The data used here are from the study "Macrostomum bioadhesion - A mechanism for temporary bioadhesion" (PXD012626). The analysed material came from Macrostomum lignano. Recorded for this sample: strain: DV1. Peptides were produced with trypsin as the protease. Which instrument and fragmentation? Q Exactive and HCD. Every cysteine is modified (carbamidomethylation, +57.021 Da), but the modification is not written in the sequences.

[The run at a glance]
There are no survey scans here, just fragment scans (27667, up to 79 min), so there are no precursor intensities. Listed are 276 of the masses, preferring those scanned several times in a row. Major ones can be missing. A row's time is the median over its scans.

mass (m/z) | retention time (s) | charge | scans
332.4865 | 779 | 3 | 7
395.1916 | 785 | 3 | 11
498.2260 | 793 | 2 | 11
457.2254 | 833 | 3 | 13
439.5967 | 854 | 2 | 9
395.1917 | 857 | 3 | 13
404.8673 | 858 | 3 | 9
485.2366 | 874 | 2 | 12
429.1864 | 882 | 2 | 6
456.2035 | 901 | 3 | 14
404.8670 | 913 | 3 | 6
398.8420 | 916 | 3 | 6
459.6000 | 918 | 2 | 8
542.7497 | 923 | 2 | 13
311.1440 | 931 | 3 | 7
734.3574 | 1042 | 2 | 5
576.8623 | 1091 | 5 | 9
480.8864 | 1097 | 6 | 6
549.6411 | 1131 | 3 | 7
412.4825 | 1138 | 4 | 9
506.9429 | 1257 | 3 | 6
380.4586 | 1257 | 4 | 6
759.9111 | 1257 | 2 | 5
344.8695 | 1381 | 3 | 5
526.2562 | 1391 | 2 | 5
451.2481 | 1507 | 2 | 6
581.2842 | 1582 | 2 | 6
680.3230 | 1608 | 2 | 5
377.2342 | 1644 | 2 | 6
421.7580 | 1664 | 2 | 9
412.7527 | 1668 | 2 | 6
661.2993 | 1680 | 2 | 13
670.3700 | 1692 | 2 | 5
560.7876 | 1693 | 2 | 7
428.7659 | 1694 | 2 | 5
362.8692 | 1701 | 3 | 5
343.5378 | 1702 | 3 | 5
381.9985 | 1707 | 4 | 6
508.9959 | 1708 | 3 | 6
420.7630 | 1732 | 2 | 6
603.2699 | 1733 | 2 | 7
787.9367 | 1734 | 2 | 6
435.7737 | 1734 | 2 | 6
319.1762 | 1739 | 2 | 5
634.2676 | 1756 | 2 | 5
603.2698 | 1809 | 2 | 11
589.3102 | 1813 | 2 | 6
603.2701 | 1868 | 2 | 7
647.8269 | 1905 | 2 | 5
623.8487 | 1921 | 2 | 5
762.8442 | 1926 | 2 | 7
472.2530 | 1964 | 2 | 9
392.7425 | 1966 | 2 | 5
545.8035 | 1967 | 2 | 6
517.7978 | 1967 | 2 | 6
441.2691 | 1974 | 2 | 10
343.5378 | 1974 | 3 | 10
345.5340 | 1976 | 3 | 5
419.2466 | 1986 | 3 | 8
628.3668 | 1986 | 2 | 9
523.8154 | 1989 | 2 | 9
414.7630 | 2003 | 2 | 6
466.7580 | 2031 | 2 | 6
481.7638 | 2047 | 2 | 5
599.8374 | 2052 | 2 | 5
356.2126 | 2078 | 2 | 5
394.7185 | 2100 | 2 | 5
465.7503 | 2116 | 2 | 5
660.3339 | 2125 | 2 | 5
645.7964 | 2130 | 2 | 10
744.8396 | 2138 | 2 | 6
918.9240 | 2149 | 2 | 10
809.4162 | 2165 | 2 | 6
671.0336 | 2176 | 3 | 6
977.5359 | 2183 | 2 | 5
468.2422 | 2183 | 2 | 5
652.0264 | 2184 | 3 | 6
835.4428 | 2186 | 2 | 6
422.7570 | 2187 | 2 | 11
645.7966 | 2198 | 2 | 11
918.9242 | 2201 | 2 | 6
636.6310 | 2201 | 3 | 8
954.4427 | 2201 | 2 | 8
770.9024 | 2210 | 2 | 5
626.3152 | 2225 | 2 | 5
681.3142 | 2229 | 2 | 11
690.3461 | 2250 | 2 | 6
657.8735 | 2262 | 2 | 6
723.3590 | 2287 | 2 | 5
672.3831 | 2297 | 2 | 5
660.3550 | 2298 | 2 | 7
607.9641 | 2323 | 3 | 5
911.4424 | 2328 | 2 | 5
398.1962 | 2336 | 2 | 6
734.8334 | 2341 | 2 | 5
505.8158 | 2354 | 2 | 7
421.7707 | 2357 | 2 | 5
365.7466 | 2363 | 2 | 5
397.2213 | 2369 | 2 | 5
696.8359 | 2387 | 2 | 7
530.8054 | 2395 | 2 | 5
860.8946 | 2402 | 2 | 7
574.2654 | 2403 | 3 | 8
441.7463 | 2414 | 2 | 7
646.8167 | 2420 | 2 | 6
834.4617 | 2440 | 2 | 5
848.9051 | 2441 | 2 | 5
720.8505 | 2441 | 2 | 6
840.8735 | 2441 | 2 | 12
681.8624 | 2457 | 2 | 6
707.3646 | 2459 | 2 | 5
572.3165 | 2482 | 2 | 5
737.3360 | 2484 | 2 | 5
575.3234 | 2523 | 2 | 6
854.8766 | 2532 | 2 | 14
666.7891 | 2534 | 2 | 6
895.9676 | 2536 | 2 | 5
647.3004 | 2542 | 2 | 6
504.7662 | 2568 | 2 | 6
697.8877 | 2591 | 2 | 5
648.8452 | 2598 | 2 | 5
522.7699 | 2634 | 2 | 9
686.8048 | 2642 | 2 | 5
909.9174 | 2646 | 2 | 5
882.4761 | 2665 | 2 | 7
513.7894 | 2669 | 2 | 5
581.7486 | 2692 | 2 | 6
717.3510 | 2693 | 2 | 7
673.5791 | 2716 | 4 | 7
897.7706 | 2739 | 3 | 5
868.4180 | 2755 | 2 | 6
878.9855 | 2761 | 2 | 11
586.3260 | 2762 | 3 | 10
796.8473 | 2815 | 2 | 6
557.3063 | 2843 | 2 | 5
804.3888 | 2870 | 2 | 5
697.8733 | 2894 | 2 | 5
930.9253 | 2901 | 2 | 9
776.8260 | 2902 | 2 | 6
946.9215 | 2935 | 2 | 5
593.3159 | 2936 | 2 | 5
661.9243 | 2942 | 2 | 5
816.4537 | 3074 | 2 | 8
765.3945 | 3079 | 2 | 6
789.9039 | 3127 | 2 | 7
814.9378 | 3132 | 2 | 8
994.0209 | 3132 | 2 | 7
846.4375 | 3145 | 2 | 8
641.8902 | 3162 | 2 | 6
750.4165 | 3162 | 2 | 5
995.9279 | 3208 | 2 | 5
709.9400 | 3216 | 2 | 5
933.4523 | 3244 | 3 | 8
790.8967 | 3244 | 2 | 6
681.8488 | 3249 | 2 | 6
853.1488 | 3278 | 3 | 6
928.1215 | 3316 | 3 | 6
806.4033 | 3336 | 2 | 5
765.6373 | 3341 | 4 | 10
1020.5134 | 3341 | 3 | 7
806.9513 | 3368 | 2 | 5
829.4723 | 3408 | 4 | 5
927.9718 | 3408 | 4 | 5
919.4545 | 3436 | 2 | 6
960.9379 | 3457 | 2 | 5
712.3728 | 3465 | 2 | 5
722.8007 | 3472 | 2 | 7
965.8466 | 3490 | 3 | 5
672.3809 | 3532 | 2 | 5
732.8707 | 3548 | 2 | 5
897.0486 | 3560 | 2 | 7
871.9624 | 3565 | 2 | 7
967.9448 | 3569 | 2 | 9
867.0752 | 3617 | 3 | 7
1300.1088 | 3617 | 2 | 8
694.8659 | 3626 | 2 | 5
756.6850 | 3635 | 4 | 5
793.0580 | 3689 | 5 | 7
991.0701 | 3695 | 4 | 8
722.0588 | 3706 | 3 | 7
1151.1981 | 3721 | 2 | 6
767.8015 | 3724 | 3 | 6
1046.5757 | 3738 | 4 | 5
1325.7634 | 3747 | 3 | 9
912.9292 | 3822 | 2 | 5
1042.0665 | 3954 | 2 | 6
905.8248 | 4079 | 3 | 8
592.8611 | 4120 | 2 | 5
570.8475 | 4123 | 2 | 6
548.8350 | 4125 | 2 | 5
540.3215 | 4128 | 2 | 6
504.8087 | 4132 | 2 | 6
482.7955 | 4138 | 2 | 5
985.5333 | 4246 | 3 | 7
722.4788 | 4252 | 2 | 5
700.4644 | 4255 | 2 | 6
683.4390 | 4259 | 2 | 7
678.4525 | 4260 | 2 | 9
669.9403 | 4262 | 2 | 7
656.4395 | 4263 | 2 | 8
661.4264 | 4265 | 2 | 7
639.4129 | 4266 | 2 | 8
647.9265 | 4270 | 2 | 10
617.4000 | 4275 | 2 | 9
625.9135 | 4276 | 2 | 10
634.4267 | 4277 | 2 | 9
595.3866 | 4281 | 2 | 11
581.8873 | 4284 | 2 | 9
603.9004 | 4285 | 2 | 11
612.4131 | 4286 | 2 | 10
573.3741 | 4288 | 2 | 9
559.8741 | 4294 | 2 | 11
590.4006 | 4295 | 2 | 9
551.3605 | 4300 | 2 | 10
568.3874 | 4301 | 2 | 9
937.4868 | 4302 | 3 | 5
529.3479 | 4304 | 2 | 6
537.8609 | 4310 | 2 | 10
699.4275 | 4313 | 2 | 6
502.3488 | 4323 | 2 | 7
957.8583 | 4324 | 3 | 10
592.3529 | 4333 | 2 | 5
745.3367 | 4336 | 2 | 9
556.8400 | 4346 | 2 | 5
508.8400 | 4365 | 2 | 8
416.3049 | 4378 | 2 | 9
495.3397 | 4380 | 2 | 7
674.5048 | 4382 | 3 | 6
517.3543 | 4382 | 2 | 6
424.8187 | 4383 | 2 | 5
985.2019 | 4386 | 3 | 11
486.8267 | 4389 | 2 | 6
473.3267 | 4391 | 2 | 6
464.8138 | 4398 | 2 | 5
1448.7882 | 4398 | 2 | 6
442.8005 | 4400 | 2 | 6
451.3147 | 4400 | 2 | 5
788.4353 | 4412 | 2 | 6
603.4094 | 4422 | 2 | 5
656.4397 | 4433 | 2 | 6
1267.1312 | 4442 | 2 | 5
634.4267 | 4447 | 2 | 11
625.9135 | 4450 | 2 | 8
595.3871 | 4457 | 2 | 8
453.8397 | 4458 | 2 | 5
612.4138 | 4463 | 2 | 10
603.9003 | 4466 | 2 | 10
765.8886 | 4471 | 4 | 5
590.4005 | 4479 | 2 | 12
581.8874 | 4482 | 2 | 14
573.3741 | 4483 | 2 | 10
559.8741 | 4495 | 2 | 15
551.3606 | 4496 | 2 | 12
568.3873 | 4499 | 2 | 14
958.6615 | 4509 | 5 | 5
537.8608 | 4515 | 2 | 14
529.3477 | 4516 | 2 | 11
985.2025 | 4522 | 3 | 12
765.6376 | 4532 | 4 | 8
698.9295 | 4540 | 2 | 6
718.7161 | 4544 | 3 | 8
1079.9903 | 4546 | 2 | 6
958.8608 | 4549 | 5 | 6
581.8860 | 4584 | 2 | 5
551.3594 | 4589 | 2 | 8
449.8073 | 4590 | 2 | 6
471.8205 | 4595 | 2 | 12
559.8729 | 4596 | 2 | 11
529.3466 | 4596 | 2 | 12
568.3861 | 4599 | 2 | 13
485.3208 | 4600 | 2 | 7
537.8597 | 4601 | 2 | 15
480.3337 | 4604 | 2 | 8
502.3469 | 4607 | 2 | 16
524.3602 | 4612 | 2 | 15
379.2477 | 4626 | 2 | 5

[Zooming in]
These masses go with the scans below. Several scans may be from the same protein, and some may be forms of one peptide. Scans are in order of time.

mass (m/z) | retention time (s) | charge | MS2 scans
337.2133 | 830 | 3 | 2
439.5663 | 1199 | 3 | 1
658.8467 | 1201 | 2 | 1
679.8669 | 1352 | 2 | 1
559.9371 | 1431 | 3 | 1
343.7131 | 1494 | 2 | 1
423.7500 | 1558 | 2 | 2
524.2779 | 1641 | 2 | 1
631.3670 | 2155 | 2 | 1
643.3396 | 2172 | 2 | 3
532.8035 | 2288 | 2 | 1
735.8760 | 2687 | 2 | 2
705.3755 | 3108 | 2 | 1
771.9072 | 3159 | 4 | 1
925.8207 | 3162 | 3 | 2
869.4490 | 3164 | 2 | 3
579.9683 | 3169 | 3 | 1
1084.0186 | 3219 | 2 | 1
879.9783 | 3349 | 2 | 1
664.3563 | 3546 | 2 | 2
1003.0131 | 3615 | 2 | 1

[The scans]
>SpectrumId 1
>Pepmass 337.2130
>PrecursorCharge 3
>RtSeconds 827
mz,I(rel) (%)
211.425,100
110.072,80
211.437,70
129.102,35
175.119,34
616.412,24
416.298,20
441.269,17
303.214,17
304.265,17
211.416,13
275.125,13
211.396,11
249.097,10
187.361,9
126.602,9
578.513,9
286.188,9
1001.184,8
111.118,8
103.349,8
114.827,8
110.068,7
Peaks accounted for: {"175.119": "y1", "303.214": "y2", "416.298": "y3", "616.412": "y5", "441.269": "y7 2+", "286.188": "y2-NH3", "110.072": "Imm-H"}
Rank 1: KHQSLLKR, 0.95
Source protein: 40S ribosomal protein S15 (BOX15_Mlig001018g10, A0A267ENC9)

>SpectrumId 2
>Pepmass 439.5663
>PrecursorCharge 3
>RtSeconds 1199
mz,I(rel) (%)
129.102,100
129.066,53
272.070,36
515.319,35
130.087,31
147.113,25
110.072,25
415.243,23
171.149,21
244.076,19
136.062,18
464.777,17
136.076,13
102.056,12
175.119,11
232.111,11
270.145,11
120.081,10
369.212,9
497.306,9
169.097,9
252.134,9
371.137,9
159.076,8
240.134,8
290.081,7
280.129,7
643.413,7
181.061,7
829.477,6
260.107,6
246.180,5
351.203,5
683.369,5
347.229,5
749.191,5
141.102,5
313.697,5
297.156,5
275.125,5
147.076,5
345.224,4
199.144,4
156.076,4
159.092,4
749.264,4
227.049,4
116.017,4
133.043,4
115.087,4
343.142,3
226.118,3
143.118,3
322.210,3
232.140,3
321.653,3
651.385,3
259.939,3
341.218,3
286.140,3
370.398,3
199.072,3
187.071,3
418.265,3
Peaks accounted for: {"147.113": "y1", "246.180": "y2", "347.229": "y3", "418.265": "y4", "515.319": "y5", "643.413": "y6", "322.210": "y6 2+", "829.477": "y8", "415.243": "y8 2+", "464.777": "y9 2+", "290.081": "b2", "129.102": "y1-H2O", "130.087": "y1-NH3", "497.306": "y5-H2O", "313.697": "y6-NH3 2+", "272.070": "b2-H2O", "371.137": "b3-H2O", "102.056": "a1", "252.134": "PAT-H2O internal", "270.145": "PAT internal", "286.140": "VGE internal", "369.212": "PATV internal", "133.043": "Imm-C(cam)"}
Rank 1: ECVVGEKPATVK, 0.99
Source protein: 40S ribosomal protein S15 (BOX15_Mlig001018g10, A0A267ENC9)

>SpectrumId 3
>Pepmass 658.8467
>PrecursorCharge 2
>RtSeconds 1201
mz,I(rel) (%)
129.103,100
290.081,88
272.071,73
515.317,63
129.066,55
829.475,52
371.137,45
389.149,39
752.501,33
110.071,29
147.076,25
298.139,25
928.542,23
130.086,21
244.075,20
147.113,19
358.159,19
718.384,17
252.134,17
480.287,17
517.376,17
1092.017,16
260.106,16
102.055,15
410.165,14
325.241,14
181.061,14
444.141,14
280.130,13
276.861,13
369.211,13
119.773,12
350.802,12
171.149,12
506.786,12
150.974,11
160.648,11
Same neutral mass as scan 2, in a different charge state and at about the same time. The peaks in common include that scan's b2, y1, y5 and y8.
Peaks accounted for: {"147.113": "y1", "515.317": "y5", "829.475": "y8", "928.542": "y9", "290.081": "b2", "389.149": "b3", "129.103": "y1-H2O", "130.086": "y1-NH3", "272.071": "b2-H2O", "371.137": "b3-H2O", "102.055": "a1", "260.106": "CV internal", "369.211": "PATV internal"}
Rank 1: ECVVGEKPATVK, 0.90
Source protein: 40S ribosomal protein S15 (BOX15_Mlig001018g10, A0A267ENC9)

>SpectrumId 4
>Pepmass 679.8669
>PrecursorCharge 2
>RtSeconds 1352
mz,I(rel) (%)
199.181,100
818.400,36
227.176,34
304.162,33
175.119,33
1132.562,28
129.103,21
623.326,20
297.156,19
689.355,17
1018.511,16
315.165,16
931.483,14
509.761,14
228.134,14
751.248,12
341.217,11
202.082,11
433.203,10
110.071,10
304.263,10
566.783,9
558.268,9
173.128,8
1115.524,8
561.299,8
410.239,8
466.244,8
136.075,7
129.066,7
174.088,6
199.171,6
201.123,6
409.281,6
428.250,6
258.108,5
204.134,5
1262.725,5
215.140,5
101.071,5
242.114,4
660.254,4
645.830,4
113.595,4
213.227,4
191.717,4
Peaks accounted for: {"175.119": "y1", "304.162": "y2", "433.203": "y3", "561.299": "y4", "689.355": "y5", "818.400": "y6", "931.483": "y7", "466.244": "y7 2+", "1018.511": "y8", "509.761": "y8 2+", "1132.562": "y9", "566.783": "y9 2+", "623.326": "y10 2+", "227.176": "b2", "341.217": "b3", "428.250": "b4", "1115.524": "y9-NH3", "558.268": "y9-NH3 2+", "410.239": "b4-H2O", "199.181": "a2", "173.128": "SI-CO internal", "174.088": "NS-CO internal", "201.123": "SI internal", "202.082": "NS internal", "228.134": "LN internal", "258.108": "EQ internal", "297.156": "LNS-H2O internal", "315.165": "LNS internal", "101.071": "Imm-Q"}
Rank 1: ILNSIEQKEER, 0.99
Source protein: 14-3-3 protein epsilon (BOX15_Mlig008321g2, A0A267G3S1)

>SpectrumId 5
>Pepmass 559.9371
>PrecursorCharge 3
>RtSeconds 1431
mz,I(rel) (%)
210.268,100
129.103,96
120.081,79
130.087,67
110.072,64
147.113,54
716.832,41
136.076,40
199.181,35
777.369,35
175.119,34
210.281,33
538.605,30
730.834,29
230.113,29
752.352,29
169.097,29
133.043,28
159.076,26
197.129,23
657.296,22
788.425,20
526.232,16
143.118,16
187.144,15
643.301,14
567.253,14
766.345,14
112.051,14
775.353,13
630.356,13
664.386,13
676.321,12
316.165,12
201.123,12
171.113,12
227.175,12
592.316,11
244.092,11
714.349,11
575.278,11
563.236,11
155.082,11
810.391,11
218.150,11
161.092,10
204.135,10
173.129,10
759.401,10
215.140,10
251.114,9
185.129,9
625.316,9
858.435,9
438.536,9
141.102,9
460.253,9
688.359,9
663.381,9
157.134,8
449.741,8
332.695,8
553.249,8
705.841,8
Peaks accounted for: {"147.113": "y1", "218.150": "y2", "449.741": "y7 2+", "592.316": "y9 2+", "714.349": "y11 2+", "251.114": "b2", "526.232": "b8 2+", "657.296": "b10 2+", "730.834": "b11 2+", "766.345": "b12 2+", "129.103": "y1-H2O", "130.087": "y1-NH3", "201.123": "y2-NH3", "705.841": "y11-NH3 2+", "567.253": "b9-NH3 2+", "110.072": "Imm-H", "120.081": "Imm-F", "136.076": "Imm-Y"}
Rank 1: (ac)-AHEDREDRVYFAK, 0.85
Source protein: 14-3-3 protein epsilon (BOX15_Mlig008321g2, A0A267G3S1)

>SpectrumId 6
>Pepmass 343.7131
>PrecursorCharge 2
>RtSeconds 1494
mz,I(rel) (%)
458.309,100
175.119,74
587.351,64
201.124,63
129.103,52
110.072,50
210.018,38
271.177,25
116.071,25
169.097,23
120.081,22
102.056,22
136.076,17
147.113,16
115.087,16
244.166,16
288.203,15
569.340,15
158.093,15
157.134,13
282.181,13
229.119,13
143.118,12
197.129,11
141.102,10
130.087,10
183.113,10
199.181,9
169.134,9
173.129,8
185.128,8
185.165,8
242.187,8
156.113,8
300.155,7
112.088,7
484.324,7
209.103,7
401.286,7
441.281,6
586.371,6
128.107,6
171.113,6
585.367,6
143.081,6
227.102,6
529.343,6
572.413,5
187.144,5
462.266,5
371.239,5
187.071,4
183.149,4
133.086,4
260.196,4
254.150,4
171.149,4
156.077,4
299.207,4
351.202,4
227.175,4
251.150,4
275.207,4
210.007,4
Peaks accounted for: -
Rank 1: none found

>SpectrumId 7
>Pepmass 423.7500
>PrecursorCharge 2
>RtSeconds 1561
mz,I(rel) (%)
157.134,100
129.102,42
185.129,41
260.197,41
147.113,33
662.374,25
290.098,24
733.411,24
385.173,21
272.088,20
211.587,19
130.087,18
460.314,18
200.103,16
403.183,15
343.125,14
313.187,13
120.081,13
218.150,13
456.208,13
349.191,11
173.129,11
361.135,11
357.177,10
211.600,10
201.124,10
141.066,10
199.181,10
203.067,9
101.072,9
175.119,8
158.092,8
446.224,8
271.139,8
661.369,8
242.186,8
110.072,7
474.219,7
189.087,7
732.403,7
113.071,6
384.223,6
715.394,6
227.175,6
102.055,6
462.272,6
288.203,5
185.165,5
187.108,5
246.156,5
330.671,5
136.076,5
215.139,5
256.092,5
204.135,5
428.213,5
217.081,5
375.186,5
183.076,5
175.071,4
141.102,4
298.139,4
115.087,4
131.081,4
Peaks accounted for: {"147.113": "y1", "260.197": "y2", "460.314": "y4", "662.374": "y6", "733.411": "y7", "185.129": "b2", "474.219": "b5", "129.102": "y1-H2O", "130.087": "y1-NH3", "242.186": "y2-H2O", "715.394": "y7-H2O", "456.208": "b5-H2O", "157.134": "a2", "446.224": "a5", "272.088": "SDS-H2O internal", "290.098": "SDS internal", "361.135": "ASDS internal", "403.183": "SDSI internal"}
Rank 1: LASDSIIK, 0.99
Source protein: Large ribosomal subunit protein uL1 (A0A1I8HH08)

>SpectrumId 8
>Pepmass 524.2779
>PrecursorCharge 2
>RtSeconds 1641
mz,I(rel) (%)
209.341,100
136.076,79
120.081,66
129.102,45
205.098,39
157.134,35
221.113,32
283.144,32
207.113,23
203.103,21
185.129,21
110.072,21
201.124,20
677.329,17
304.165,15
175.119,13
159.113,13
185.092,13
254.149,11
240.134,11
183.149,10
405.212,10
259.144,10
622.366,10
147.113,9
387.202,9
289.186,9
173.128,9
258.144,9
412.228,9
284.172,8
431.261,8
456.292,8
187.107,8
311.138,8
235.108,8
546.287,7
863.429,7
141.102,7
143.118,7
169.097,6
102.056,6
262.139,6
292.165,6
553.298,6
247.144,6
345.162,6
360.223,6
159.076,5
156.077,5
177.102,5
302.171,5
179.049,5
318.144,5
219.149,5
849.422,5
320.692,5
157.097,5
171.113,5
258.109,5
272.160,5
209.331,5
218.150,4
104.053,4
Peaks accounted for: {"147.113": "y1", "218.150": "y2", "289.186": "y3", "360.223": "y4", "431.261": "y5", "546.287": "y6", "677.329": "y7", "863.429": "y9", "185.129": "b2", "272.160": "b3", "129.102": "y1-H2O", "201.124": "y2-NH3", "254.149": "b3-H2O", "157.134": "a2", "104.053": "Imm-M"}
Rank 1: LASVMDAAAAK, 0.99
Source protein: 4a-hydroxytetrahydrobiopterin dehydratase (A0A1I8F7K6)

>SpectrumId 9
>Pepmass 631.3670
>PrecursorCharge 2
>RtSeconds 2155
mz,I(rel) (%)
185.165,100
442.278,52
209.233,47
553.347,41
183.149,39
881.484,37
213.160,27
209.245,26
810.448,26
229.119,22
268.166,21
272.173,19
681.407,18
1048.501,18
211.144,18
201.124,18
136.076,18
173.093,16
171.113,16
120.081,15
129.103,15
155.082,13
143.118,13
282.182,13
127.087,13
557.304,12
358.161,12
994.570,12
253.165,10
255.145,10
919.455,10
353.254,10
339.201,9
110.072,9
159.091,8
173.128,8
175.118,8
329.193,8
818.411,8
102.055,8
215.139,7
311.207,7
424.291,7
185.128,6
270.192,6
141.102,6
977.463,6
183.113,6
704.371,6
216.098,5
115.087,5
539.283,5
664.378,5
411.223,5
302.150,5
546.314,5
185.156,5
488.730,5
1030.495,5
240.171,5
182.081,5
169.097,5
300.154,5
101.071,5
Peaks accounted for: {"175.118": "y1", "272.173": "y2", "553.347": "y5", "681.407": "y6", "810.448": "y7", "881.484": "y8", "994.570": "y9", "546.314": "y10 2+", "171.113": "b2", "268.166": "b3", "255.145": "y2-NH3", "664.378": "y6-NH3", "143.118": "a2", "240.171": "a3", "282.182": "PLA internal", "339.201": "GPLA internal", "411.223": "PLAE internal", "539.283": "PLAEQ internal", "101.071": "Imm-Q", "102.055": "Imm-E"}
Rank 1: LGPLAEQPALPR, 0.99
Source protein: Methylmalonic aciduria and homocystinuria type D protein, mitochondrial (BOX15_Mlig014105g1, A0A267G883)

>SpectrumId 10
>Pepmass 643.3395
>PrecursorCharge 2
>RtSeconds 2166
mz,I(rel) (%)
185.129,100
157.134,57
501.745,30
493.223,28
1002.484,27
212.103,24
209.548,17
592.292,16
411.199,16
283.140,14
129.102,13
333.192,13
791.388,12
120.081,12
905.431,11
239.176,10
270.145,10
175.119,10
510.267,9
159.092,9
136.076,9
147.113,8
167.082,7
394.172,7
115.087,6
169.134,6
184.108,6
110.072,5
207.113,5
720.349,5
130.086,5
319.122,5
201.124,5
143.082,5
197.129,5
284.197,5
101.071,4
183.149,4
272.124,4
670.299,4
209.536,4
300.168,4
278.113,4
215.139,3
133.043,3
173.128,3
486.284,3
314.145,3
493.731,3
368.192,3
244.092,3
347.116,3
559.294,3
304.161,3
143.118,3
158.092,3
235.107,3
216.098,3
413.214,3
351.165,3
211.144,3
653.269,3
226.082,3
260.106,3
Peaks accounted for: {"147.113": "y1", "333.192": "y2", "493.223": "y3", "592.292": "y4", "720.349": "y5", "791.388": "y6", "905.431": "y7", "1002.484": "y8", "501.745": "y8 2+", "185.129": "b2", "284.197": "b3", "129.102": "y1-H2O", "130.086": "y1-NH3", "157.134": "a2", "169.134": "VP-CO internal", "184.108": "PN-CO internal", "197.129": "VP internal", "212.103": "PN internal", "260.106": "VC internal", "283.140": "PNA internal", "314.145": "NAQ internal", "319.122": "CW-CO internal", "347.116": "CW internal", "411.199": "PNAQ internal", "413.214": "NAQV internal", "510.267": "PNAQV internal", "670.299": "PNAQVC internal", "101.071": "Imm-Q", "133.043": "Imm-C(cam)", "159.092": "Imm-W"}
Rank 1: IAVPNAQVCWK, 0.99
Source protein: Neur_chan_LBD domain-containing protein (A0A1I8GYZ1)

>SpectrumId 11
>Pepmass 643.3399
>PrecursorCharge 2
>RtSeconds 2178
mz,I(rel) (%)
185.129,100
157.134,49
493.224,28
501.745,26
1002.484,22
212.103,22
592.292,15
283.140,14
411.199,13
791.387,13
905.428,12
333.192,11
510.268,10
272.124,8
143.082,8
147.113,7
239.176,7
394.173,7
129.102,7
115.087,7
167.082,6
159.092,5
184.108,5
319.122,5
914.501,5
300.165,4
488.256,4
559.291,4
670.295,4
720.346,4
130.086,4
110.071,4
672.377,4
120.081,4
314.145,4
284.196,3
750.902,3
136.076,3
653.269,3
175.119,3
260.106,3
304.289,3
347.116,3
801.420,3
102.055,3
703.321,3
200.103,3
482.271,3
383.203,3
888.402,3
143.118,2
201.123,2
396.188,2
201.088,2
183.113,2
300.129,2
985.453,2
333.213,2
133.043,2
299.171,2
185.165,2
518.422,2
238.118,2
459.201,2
The same precursor as scan 10 and at about the same time. Shared peaks include that scan's y2, y3, y4, y5, y6, y7, y8 and y8 2+.
Peaks accounted for: {"147.113": "y1", "333.192": "y2", "493.224": "y3", "592.292": "y4", "720.346": "y5", "791.387": "y6", "905.428": "y7", "1002.484": "y8", "501.745": "y8 2+", "185.129": "b2", "284.196": "b3", "129.102": "y1-H2O", "130.086": "y1-NH3", "703.321": "y5-NH3", "888.402": "y7-NH3", "985.453": "y8-NH3", "157.134": "a2", "184.108": "PN-CO internal", "200.103": "AQ internal", "212.103": "PN internal", "260.106": "VC internal", "283.140": "PNA internal", "299.171": "AQV internal", "314.145": "NAQ internal", "319.122": "CW-CO internal", "347.116": "CW internal", "411.199": "PNAQ internal", "459.201": "AQVC internal", "510.268": "PNAQV internal", "670.295": "PNAQVC internal", "133.043": "Imm-C(cam)", "159.092": "Imm-W"}
Rank 1: IAVPNAQVCWK, 0.99
Source protein: Neur_chan_LBD domain-containing protein (A0A1I8GYZ1)

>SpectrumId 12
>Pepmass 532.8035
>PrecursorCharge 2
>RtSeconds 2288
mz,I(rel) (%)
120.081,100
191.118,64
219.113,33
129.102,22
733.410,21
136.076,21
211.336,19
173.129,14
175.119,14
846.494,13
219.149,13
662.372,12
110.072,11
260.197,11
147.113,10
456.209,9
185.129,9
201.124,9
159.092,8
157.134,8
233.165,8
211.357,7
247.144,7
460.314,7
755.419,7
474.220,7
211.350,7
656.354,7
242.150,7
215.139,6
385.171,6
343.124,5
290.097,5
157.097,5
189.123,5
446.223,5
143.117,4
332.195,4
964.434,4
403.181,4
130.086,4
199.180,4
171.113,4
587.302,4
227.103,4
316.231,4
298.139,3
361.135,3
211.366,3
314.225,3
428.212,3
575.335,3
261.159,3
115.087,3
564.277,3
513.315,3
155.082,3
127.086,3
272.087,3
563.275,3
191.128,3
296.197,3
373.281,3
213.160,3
Relative to scan 7, this peptide measures about 218.11 Da heavier. The peaks in common include scan 7's y1, y2, y4, y6 and y7.
Peaks accounted for: {"147.113": "y1", "260.197": "y2", "373.281": "y3", "460.314": "y4", "575.335": "y5", "662.372": "y6", "733.410": "y7", "846.494": "y8", "219.113": "b2", "332.195": "b3", "129.102": "y1-H2O", "130.086": "y1-NH3", "191.118": "a2", "157.134": "LA-CO internal", "173.129": "SI-CO internal", "185.129": "LA internal", "201.124": "SI internal", "233.165": "FL-CO internal", "261.159": "FL internal", "272.087": "SDS-H2O internal", "290.097": "SDS internal", "361.135": "ASDS internal", "403.181": "SDSI internal", "120.081": "Imm-F"}
Rank 1: AFLASDSIIK, 0.99
Source protein: Large ribosomal subunit protein uL1 (A0A1I8HH08)

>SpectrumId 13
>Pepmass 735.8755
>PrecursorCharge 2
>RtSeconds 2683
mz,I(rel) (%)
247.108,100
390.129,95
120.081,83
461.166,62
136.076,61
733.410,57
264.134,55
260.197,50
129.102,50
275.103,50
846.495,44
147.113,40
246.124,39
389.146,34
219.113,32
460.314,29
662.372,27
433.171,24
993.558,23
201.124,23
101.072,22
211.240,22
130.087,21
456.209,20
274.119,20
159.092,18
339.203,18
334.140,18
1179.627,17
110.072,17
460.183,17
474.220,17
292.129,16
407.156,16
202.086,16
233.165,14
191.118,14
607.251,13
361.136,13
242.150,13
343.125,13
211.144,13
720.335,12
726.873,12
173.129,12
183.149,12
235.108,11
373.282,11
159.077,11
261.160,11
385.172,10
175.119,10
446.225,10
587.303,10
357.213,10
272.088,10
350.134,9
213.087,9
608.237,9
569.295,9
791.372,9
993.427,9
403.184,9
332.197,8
Against scan 12, this peptide measures about 406.14 Da heavier. Shared peaks include that scan's y1, y2, y3, y4, y6, y7 and y8.
Peaks accounted for: {"147.113": "y1", "260.197": "y2", "373.282": "y3", "460.314": "y4", "662.372": "y6", "733.410": "y7", "846.495": "y8", "993.558": "y9", "1179.627": "y11", "292.129": "b2", "407.156": "b3", "129.102": "y1-H2O", "130.087": "y1-NH3", "274.119": "b2-H2O", "275.103": "b2-NH3", "389.146": "b3-H2O", "390.129": "b3-NH3", "460.183": "b4-H2O", "461.166": "b4-NH3", "607.251": "b5-H2O", "608.237": "b5-NH3", "720.335": "b6-H2O", "791.372": "b7-H2O", "993.427": "b9-H2O", "101.072": "a1", "264.134": "a2", "726.873": "precursor-H2O 2+", "159.077": "AS internal", "173.129": "SI-CO internal", "191.118": "AF-CO internal", "201.124": "SI internal", "219.113": "AF internal", "233.165": "FL-CO internal", "261.160": "FL internal", "332.197": "AFL internal", "334.140": "DAF internal", "350.134": "YDA internal", "361.136": "ASDS internal", "403.184": "SDSI internal", "120.081": "Imm-F", "136.076": "Imm-Y"}
Rank 1: QYDAFLASDSIIK, 0.99
Source protein: Large ribosomal subunit protein uL1 (A0A1I8HH08)

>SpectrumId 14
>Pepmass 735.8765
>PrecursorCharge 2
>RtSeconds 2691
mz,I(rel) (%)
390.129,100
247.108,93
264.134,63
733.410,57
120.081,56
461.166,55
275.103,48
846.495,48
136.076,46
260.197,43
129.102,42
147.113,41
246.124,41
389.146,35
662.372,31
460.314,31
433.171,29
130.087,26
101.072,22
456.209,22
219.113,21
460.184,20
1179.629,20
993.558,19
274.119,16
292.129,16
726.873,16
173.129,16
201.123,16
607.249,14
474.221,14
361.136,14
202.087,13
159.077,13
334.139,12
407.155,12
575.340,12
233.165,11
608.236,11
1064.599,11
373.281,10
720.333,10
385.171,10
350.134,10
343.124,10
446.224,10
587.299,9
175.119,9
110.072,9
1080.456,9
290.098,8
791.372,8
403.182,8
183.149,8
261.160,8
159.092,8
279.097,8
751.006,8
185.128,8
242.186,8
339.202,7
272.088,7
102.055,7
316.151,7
Same precursor as scan 13 and at about the same time. The peaks in common include scan 13's y2, y3, y4, y6, y7, y8, y9 and y11.
Peaks accounted for: {"147.113": "y1", "260.197": "y2", "373.281": "y3", "460.314": "y4", "575.340": "y5", "662.372": "y6", "733.410": "y7", "846.495": "y8", "993.558": "y9", "1064.599": "y10", "1179.629": "y11", "292.129": "b2", "407.155": "b3", "129.102": "y1-H2O", "130.087": "y1-NH3", "242.186": "y2-H2O", "274.119": "b2-H2O", "275.103": "b2-NH3", "389.146": "b3-H2O", "390.129": "b3-NH3", "460.184": "b4-H2O", "461.166": "b4-NH3", "607.249": "b5-H2O", "608.236": "b5-NH3", "720.333": "b6-H2O", "791.372": "b7-H2O", "1080.456": "b10-H2O", "101.072": "a1", "264.134": "a2", "726.873": "precursor-H2O 2+", "159.077": "AS internal", "173.129": "SI-CO internal", "185.128": "LA internal", "201.123": "SI internal", "219.113": "AF internal", "233.165": "FL-CO internal", "261.160": "FL internal", "272.088": "SDS-H2O internal", "279.097": "YD internal", "290.098": "SDS internal", "316.151": "DSI internal", "334.139": "DAF internal", "350.134": "YDA internal", "361.136": "ASDS internal", "403.182": "SDSI internal", "120.081": "Imm-F", "136.076": "Imm-Y"}
Rank 1: QYDAFLASDSIIK, 0.99
Source protein: Large ribosomal subunit protein uL1 (A0A1I8HH08)

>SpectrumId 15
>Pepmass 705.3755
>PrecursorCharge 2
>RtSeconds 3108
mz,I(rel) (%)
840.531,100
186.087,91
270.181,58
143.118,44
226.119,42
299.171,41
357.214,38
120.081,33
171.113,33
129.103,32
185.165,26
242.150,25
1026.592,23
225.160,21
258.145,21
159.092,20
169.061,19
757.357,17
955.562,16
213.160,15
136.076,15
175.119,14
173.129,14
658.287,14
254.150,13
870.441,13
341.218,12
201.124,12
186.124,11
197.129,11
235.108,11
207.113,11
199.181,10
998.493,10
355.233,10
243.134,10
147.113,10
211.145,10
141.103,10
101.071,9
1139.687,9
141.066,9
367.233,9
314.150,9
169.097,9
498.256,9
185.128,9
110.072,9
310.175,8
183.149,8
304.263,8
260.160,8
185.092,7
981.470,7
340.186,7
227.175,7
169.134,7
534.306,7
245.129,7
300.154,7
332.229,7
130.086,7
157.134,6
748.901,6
Peaks accounted for: {"147.113": "y1", "310.175": "y2", "498.256": "y4", "658.287": "y5", "757.357": "y6", "870.441": "y7", "998.493": "y8", "186.087": "b2", "299.171": "b3", "129.103": "y1-H2O", "130.086": "y1-NH3", "981.470": "y8-NH3", "169.061": "b2-NH3", "341.218": "NLL internal", "355.233": "LLQ internal", "101.071": "Imm-Q", "136.076": "Imm-Y"}
Rank 1: ANLLQLVCSTYK, 0.99
Source protein: Uncharacterized protein (BOX15_Mlig022516g2, A0A267F2H9)

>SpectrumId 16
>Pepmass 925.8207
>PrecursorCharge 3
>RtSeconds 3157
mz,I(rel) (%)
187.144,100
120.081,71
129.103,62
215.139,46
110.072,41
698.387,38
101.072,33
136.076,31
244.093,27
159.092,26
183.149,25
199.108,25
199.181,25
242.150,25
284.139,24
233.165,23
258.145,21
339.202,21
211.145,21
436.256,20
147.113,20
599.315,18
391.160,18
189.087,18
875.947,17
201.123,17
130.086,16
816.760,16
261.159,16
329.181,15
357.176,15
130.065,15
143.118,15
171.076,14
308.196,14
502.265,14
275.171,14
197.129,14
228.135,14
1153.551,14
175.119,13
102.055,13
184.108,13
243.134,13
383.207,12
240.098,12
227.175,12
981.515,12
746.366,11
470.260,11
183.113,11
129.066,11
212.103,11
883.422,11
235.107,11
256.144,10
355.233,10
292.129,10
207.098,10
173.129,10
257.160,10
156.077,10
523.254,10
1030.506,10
Peaks accounted for: {"147.113": "y1", "275.171": "y2", "746.366": "y6", "883.422": "y7", "1153.551": "y10", "215.139": "b2", "329.181": "b3", "129.103": "y1-H2O", "130.086": "y1-NH3", "257.160": "y2-H2O", "258.145": "y2-NH3", "197.129": "b2-H2O", "187.144": "a2", "308.196": "PPL internal", "339.202": "PLQ internal", "357.176": "DIQ internal", "383.207": "VPW internal", "436.256": "PPLQ internal", "502.265": "PLQY internal", "599.315": "PPLQY internal", "698.387": "PPLQYV internal", "101.072": "Imm-Q", "102.055": "Imm-E", "110.072": "Imm-H", "136.076": "Imm-Y", "159.092": "Imm-W"}
Rank 1: TLNPPLQYVPWVTINGVHNEDIQK, 0.90
Source protein: Uncharacterized protein (BOX15_Mlig022516g2, A0A267F2H9)

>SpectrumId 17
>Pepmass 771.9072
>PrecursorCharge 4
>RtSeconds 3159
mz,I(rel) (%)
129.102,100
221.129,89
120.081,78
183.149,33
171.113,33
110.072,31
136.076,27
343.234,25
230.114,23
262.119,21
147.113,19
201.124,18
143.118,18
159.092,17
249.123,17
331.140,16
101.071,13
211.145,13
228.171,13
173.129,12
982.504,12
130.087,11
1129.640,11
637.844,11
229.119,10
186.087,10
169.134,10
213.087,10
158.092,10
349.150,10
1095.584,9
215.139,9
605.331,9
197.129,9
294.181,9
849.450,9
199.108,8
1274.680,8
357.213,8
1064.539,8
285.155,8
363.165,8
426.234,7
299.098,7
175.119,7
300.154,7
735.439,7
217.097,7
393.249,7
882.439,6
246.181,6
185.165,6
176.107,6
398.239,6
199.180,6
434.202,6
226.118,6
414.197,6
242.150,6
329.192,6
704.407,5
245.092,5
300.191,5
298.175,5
Peaks accounted for: {"147.113": "y1", "246.181": "y2", "343.234": "y3", "735.439": "y6", "249.123": "b2", "363.165": "b3", "434.202": "b4", "129.102": "y1-H2O", "130.087": "y1-NH3", "228.171": "y2-H2O", "221.129": "a2", "285.155": "NAV internal", "300.154": "AVE internal", "357.213": "EVK internal", "414.197": "NAVE internal", "110.072": "Imm-H", "120.081": "Imm-F", "136.076": "Imm-Y"}
Rank 1: TFNAVEVKPDMIGHYLGEFSLTYKPVK via the M+1 peak, 0.90
Source protein: 40S ribosomal protein S15 (BOX15_Mlig001018g10, A0A267ENC9)

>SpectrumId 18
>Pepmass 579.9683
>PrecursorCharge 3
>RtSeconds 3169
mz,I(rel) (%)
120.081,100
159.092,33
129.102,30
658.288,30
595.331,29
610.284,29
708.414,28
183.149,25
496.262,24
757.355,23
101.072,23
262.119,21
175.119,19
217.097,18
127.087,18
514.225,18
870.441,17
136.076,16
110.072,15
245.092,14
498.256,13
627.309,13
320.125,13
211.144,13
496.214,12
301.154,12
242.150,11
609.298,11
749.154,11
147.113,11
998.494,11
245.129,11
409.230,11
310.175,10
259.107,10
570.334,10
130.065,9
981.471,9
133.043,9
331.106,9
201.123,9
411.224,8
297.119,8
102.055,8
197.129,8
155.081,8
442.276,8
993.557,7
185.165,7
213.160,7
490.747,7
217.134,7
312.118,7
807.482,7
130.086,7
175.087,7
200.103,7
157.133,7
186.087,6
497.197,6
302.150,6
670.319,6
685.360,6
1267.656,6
Relative to scan 15, this peptide measures about 328.15 Da heavier. Recurring here: that scan's y1, y2, y4, y5, y6, y7 and y8. Moved by the same mass: that scan's b2 to 514.225 (b5 here), b3 to 627.309 (b6 here).
Peaks accounted for: {"147.113": "y1", "310.175": "y2", "411.224": "y3", "498.256": "y4", "658.288": "y5", "757.355": "y6", "870.441": "y7", "998.494": "y8", "200.103": "b2", "514.225": "b5", "627.309": "b6", "129.102": "y1-H2O", "130.086": "y1-NH3", "981.471": "y8-NH3", "490.747": "y8-H2O 2+", "312.118": "b3-NH3", "496.214": "b5-H2O", "497.197": "b5-NH3", "609.298": "b6-H2O", "610.284": "b6-NH3", "101.072": "a1", "301.154": "a3", "102.055": "Imm-E", "133.043": "Imm-C(cam)", "136.076": "Imm-Y"}
Rank 1: QAEANLLQLVCSTYK, 0.99
Source protein: Uncharacterized protein (BOX15_Mlig022516g2, A0A267F2H9)

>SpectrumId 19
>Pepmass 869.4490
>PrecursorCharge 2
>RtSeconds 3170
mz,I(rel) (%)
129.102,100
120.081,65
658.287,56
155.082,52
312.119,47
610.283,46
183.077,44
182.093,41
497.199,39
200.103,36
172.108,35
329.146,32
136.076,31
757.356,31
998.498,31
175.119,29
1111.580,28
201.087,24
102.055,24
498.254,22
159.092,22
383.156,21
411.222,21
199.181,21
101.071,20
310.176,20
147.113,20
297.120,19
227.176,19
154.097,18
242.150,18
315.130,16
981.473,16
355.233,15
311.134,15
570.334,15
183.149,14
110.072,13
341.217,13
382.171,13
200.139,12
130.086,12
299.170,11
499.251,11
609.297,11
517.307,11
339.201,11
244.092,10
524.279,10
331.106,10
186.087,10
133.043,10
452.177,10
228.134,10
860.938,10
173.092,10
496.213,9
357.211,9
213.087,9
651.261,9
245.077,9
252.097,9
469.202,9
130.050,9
The same neutral mass as scan 18, at another charge and at about the same time. The peaks in common include scan 18's b2, y1, y2, y3, y4, y5, y6 and y8.
Peaks accounted for: {"147.113": "y1", "310.176": "y2", "411.222": "y3", "498.254": "y4", "658.287": "y5", "757.356": "y6", "998.498": "y8", "1111.580": "y9", "200.103": "b2", "329.146": "b3", "129.102": "y1-H2O", "130.086": "y1-NH3", "981.473": "y8-NH3", "182.093": "b2-H2O", "183.077": "b2-NH3", "311.134": "b3-H2O", "312.119": "b3-NH3", "382.171": "b4-H2O", "383.156": "b4-NH3", "496.213": "b5-H2O", "497.199": "b5-NH3", "609.297": "b6-H2O", "610.283": "b6-NH3", "101.071": "a1", "172.108": "a2", "860.938": "precursor-NH3 2+", "173.092": "AE-CO internal", "186.087": "AN internal", "199.181": "LL-CO internal", "200.139": "NL-CO internal", "201.087": "AE internal", "227.176": "LL internal", "228.134": "NL internal", "242.150": "LQ internal", "297.120": "EAN-H2O internal", "299.170": "ANL internal", "315.130": "EAN internal", "341.217": "NLL internal", "355.233": "LLQ internal", "102.055": "Imm-E", "133.043": "Imm-C(cam)", "136.076": "Imm-Y"}
Rank 1: QAEANLLQLVCSTYK, 0.99
Source protein: Uncharacterized protein (BOX15_Mlig022516g2, A0A267F2H9)

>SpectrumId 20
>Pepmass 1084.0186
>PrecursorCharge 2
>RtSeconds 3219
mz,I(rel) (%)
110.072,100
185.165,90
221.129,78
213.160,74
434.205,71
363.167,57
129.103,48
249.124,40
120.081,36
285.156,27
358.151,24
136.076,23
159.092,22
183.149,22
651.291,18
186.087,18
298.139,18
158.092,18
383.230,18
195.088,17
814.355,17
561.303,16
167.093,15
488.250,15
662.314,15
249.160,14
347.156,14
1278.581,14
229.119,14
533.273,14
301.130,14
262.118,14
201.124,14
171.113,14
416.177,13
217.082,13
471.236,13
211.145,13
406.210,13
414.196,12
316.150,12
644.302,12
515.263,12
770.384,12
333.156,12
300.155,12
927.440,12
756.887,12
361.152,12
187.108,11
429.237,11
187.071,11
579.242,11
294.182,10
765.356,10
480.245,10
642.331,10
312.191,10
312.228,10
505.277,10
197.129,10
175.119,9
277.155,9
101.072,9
Peaks accounted for: {"765.356": "y6", "1278.581": "y11", "249.124": "b2", "363.167": "b3", "434.205": "b4", "533.273": "b5", "662.314": "b6", "770.384": "b14 2+", "515.263": "b5-H2O", "644.302": "b6-H2O", "221.129": "a2", "406.210": "a4", "505.277": "a5", "285.156": "NAV internal", "300.155": "AVE internal", "333.156": "FNA internal", "358.151": "GHY internal", "414.196": "NAVE internal", "471.236": "IGHY internal", "651.291": "PDMIGH internal", "110.072": "Imm-H", "120.081": "Imm-F", "136.076": "Imm-Y"}
Rank 1: TFNAVEVKPDMIGHYLGEF, 0.70
Source protein: 40S ribosomal protein S15 (BOX15_Mlig001018g10, A0A267ENC9), if the peptide is right

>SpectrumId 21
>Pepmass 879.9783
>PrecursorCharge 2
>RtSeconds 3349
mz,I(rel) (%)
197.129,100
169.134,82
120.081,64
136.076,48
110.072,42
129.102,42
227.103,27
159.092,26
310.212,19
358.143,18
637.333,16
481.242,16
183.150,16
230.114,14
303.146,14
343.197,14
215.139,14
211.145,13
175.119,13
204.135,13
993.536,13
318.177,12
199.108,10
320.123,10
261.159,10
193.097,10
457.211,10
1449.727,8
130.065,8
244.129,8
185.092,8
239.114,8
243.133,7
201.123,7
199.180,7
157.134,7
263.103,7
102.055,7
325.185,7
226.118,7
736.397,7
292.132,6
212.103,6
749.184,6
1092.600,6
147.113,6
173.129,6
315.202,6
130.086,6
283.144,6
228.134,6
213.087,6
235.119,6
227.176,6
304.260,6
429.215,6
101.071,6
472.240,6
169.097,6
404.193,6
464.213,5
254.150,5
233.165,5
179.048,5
Peaks accounted for: {"147.113": "y1", "204.135": "y2", "318.177": "y3", "481.242": "y4", "637.333": "y6", "736.397": "y7", "993.536": "y10", "1092.600": "y11", "1449.727": "y14", "197.129": "b2", "310.212": "b3", "129.102": "y1-H2O", "130.086": "y1-NH3", "464.213": "y4-NH3", "169.134": "a2", "226.118": "VGS-H2O internal", "244.129": "VGS internal", "358.143": "PEM internal", "457.211": "PEMV internal", "102.055": "Imm-E", "136.076": "Imm-Y"}
Rank 1: PVLPEMVGSIVGVYNGK, 0.99
Source protein: 40S ribosomal protein S15 (BOX15_Mlig001018g10, A0A267ENC9)

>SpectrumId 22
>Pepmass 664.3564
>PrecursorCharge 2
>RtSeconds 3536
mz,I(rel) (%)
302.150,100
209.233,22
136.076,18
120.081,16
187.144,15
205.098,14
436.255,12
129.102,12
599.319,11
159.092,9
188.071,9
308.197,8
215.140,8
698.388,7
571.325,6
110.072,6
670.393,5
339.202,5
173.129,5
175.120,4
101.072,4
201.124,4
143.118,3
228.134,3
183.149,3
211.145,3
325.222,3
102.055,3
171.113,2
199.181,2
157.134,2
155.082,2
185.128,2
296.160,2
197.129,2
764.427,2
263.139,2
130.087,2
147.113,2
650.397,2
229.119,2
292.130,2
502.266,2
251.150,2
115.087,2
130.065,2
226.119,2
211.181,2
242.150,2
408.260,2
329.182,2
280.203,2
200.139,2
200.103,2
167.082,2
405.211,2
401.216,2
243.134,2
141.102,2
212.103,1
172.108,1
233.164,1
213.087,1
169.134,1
Peaks accounted for: {"205.098": "y1", "302.150": "y2", "401.216": "y3", "215.140": "b2", "329.182": "b3", "764.427": "b7", "197.129": "b2-H2O", "187.144": "a2", "183.149": "PL-CO internal", "200.139": "LN-CO internal", "211.145": "PL internal", "212.103": "NP internal", "228.134": "LN internal", "242.150": "LQ internal", "263.139": "YV internal", "292.130": "QY internal", "308.197": "PPL internal", "339.202": "PLQ internal", "405.211": "LQY internal", "436.255": "PPLQ internal", "502.266": "PLQY internal", "599.319": "PPLQY internal", "698.388": "PPLQYV internal", "101.072": "Imm-Q", "136.076": "Imm-Y", "159.092": "Imm-W"}
Rank 1: TLNPPLQYVPW, 0.99
Source protein: Uncharacterized protein (BOX15_Mlig022516g2, A0A267F2H9)

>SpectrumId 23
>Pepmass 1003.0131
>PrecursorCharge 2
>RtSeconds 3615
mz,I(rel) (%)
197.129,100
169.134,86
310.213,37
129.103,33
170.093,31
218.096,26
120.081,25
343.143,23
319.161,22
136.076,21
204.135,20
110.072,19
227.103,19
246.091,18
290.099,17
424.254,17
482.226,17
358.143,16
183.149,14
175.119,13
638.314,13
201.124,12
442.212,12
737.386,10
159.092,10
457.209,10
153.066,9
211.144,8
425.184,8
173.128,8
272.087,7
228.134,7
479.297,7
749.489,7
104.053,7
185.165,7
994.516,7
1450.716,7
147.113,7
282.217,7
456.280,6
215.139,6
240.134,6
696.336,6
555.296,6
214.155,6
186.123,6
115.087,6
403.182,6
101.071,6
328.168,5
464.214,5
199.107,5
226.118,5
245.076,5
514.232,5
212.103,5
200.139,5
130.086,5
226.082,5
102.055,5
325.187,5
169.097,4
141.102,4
Peaks accounted for: {"147.113": "y1", "204.135": "y2", "319.161": "y3", "482.226": "y4", "638.314": "y6", "737.386": "y7", "994.516": "y10", "1450.716": "y14", "246.091": "b2", "343.143": "b3", "442.212": "b4", "555.296": "b5", "129.103": "y1-H2O", "130.086": "y1-NH3", "186.123": "y2-H2O", "464.214": "y4-H2O", "425.184": "b4-NH3", "218.096": "a2", "310.213": "PVL internal", "328.168": "MPV internal", "358.143": "PEM internal", "457.209": "PEMV internal", "514.232": "PEMVG internal", "102.055": "Imm-E", "104.053": "Imm-M", "136.076": "Imm-Y"}
Rank 1: NMPVLPEMVGSIVGVYN(deam)GK, 0.99
Source protein: 40S ribosomal protein S15 (BOX15_Mlig001018g10, A0A267ENC9)

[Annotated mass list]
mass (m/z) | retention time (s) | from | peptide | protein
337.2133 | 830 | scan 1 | KHQSLLKR | 40S ribosomal protein S15 (A0A267ENC9)
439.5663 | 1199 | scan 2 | ECVVGEKPATVK | 40S ribosomal protein S15 (A0A267ENC9)
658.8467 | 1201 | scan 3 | ECVVGEKPATVK | 40S ribosomal protein S15 (A0A267ENC9)
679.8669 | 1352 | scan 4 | ILNSIEQKEER | 14-3-3 protein epsilon (A0A267G3S1)
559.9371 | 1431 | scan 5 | (ac)-AHEDREDRVYFAK | 14-3-3 protein epsilon (A0A267G3S1)
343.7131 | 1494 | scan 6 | no label | -
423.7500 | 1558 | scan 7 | LASDSIIK | Large ribosomal subunit protein uL1 (A0A1I8HH08)
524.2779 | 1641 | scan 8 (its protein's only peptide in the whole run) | LASVMDAAAAK | 4a-hydroxytetrahydrobiopterin dehydratase (A0A1I8F7K6) (rests on one peptide)
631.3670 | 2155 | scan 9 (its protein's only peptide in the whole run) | LGPLAEQPALPR | Methylmalonic aciduria and homocystinuria type D protein, mitochondrial (A0A267G883) (rests on one peptide)
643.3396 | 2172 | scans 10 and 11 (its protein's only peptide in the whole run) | IAVPNAQVCWK | Neur_chan_LBD domain-containing protein (A0A1I8GYZ1) (rests on one peptide)
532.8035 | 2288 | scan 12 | AFLASDSIIK | Large ribosomal subunit protein uL1 (A0A1I8HH08)
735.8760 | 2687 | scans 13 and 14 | QYDAFLASDSIIK | Large ribosomal subunit protein uL1 (A0A1I8HH08)
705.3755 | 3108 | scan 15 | ANLLQLVCSTYK | Uncharacterized protein (A0A267F2H9)
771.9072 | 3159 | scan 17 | TFNAVEVKPDMIGHYLGEFSLTYKPVK via the M+1 peak | 40S ribosomal protein S15 (A0A267ENC9)
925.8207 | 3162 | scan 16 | TLNPPLQYVPWVTINGVHNEDIQK | Uncharacterized protein (A0A267F2H9)
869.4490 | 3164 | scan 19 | QAEANLLQLVCSTYK | Uncharacterized protein (A0A267F2H9)
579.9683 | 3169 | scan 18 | QAEANLLQLVCSTYK | Uncharacterized protein (A0A267F2H9)
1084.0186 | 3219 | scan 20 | TFNAVEVKPDMIGHYLGEF (uncertain) | 40S ribosomal protein S15 (A0A267ENC9), if the peptide is right
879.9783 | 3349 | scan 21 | PVLPEMVGSIVGVYNGK | 40S ribosomal protein S15 (A0A267ENC9)
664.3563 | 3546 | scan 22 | TLNPPLQYVPW | Uncharacterized protein (A0A267F2H9)
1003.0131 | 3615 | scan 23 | NMPVLPEMVGSIVGVYN(deam)GK | 40S ribosomal protein S15 (A0A267ENC9)

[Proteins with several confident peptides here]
- Scans 1, 2, 3, 17, 21 and 23: 5 peptides of 40S ribosomal protein S15 (BOX15_Mlig001018g10, A0A267ENC9). These scans cover residues 51-58, 65-76 and 81-126 of its 144 residues. Scan 20 may belong here too.
- Scans 4 and 5: 2 peptides of 14-3-3 protein epsilon (BOX15_Mlig008321g2, A0A267G3S1). These scans cover residues 2-14 and 64-74 of its 255 residues.
- Scans 7, 12, 13 and 14: 3 peptides of Large ribosomal subunit protein uL1 (A0A1I8HH08). These scans cover residues 2176-2188 of its 2901 residues.
- Scans 15, 16, 18, 19 and 22: 4 peptides of Uncharacterized protein (BOX15_Mlig022516g2, A0A267F2H9). These scans cover residues 209-247 of its 264 residues.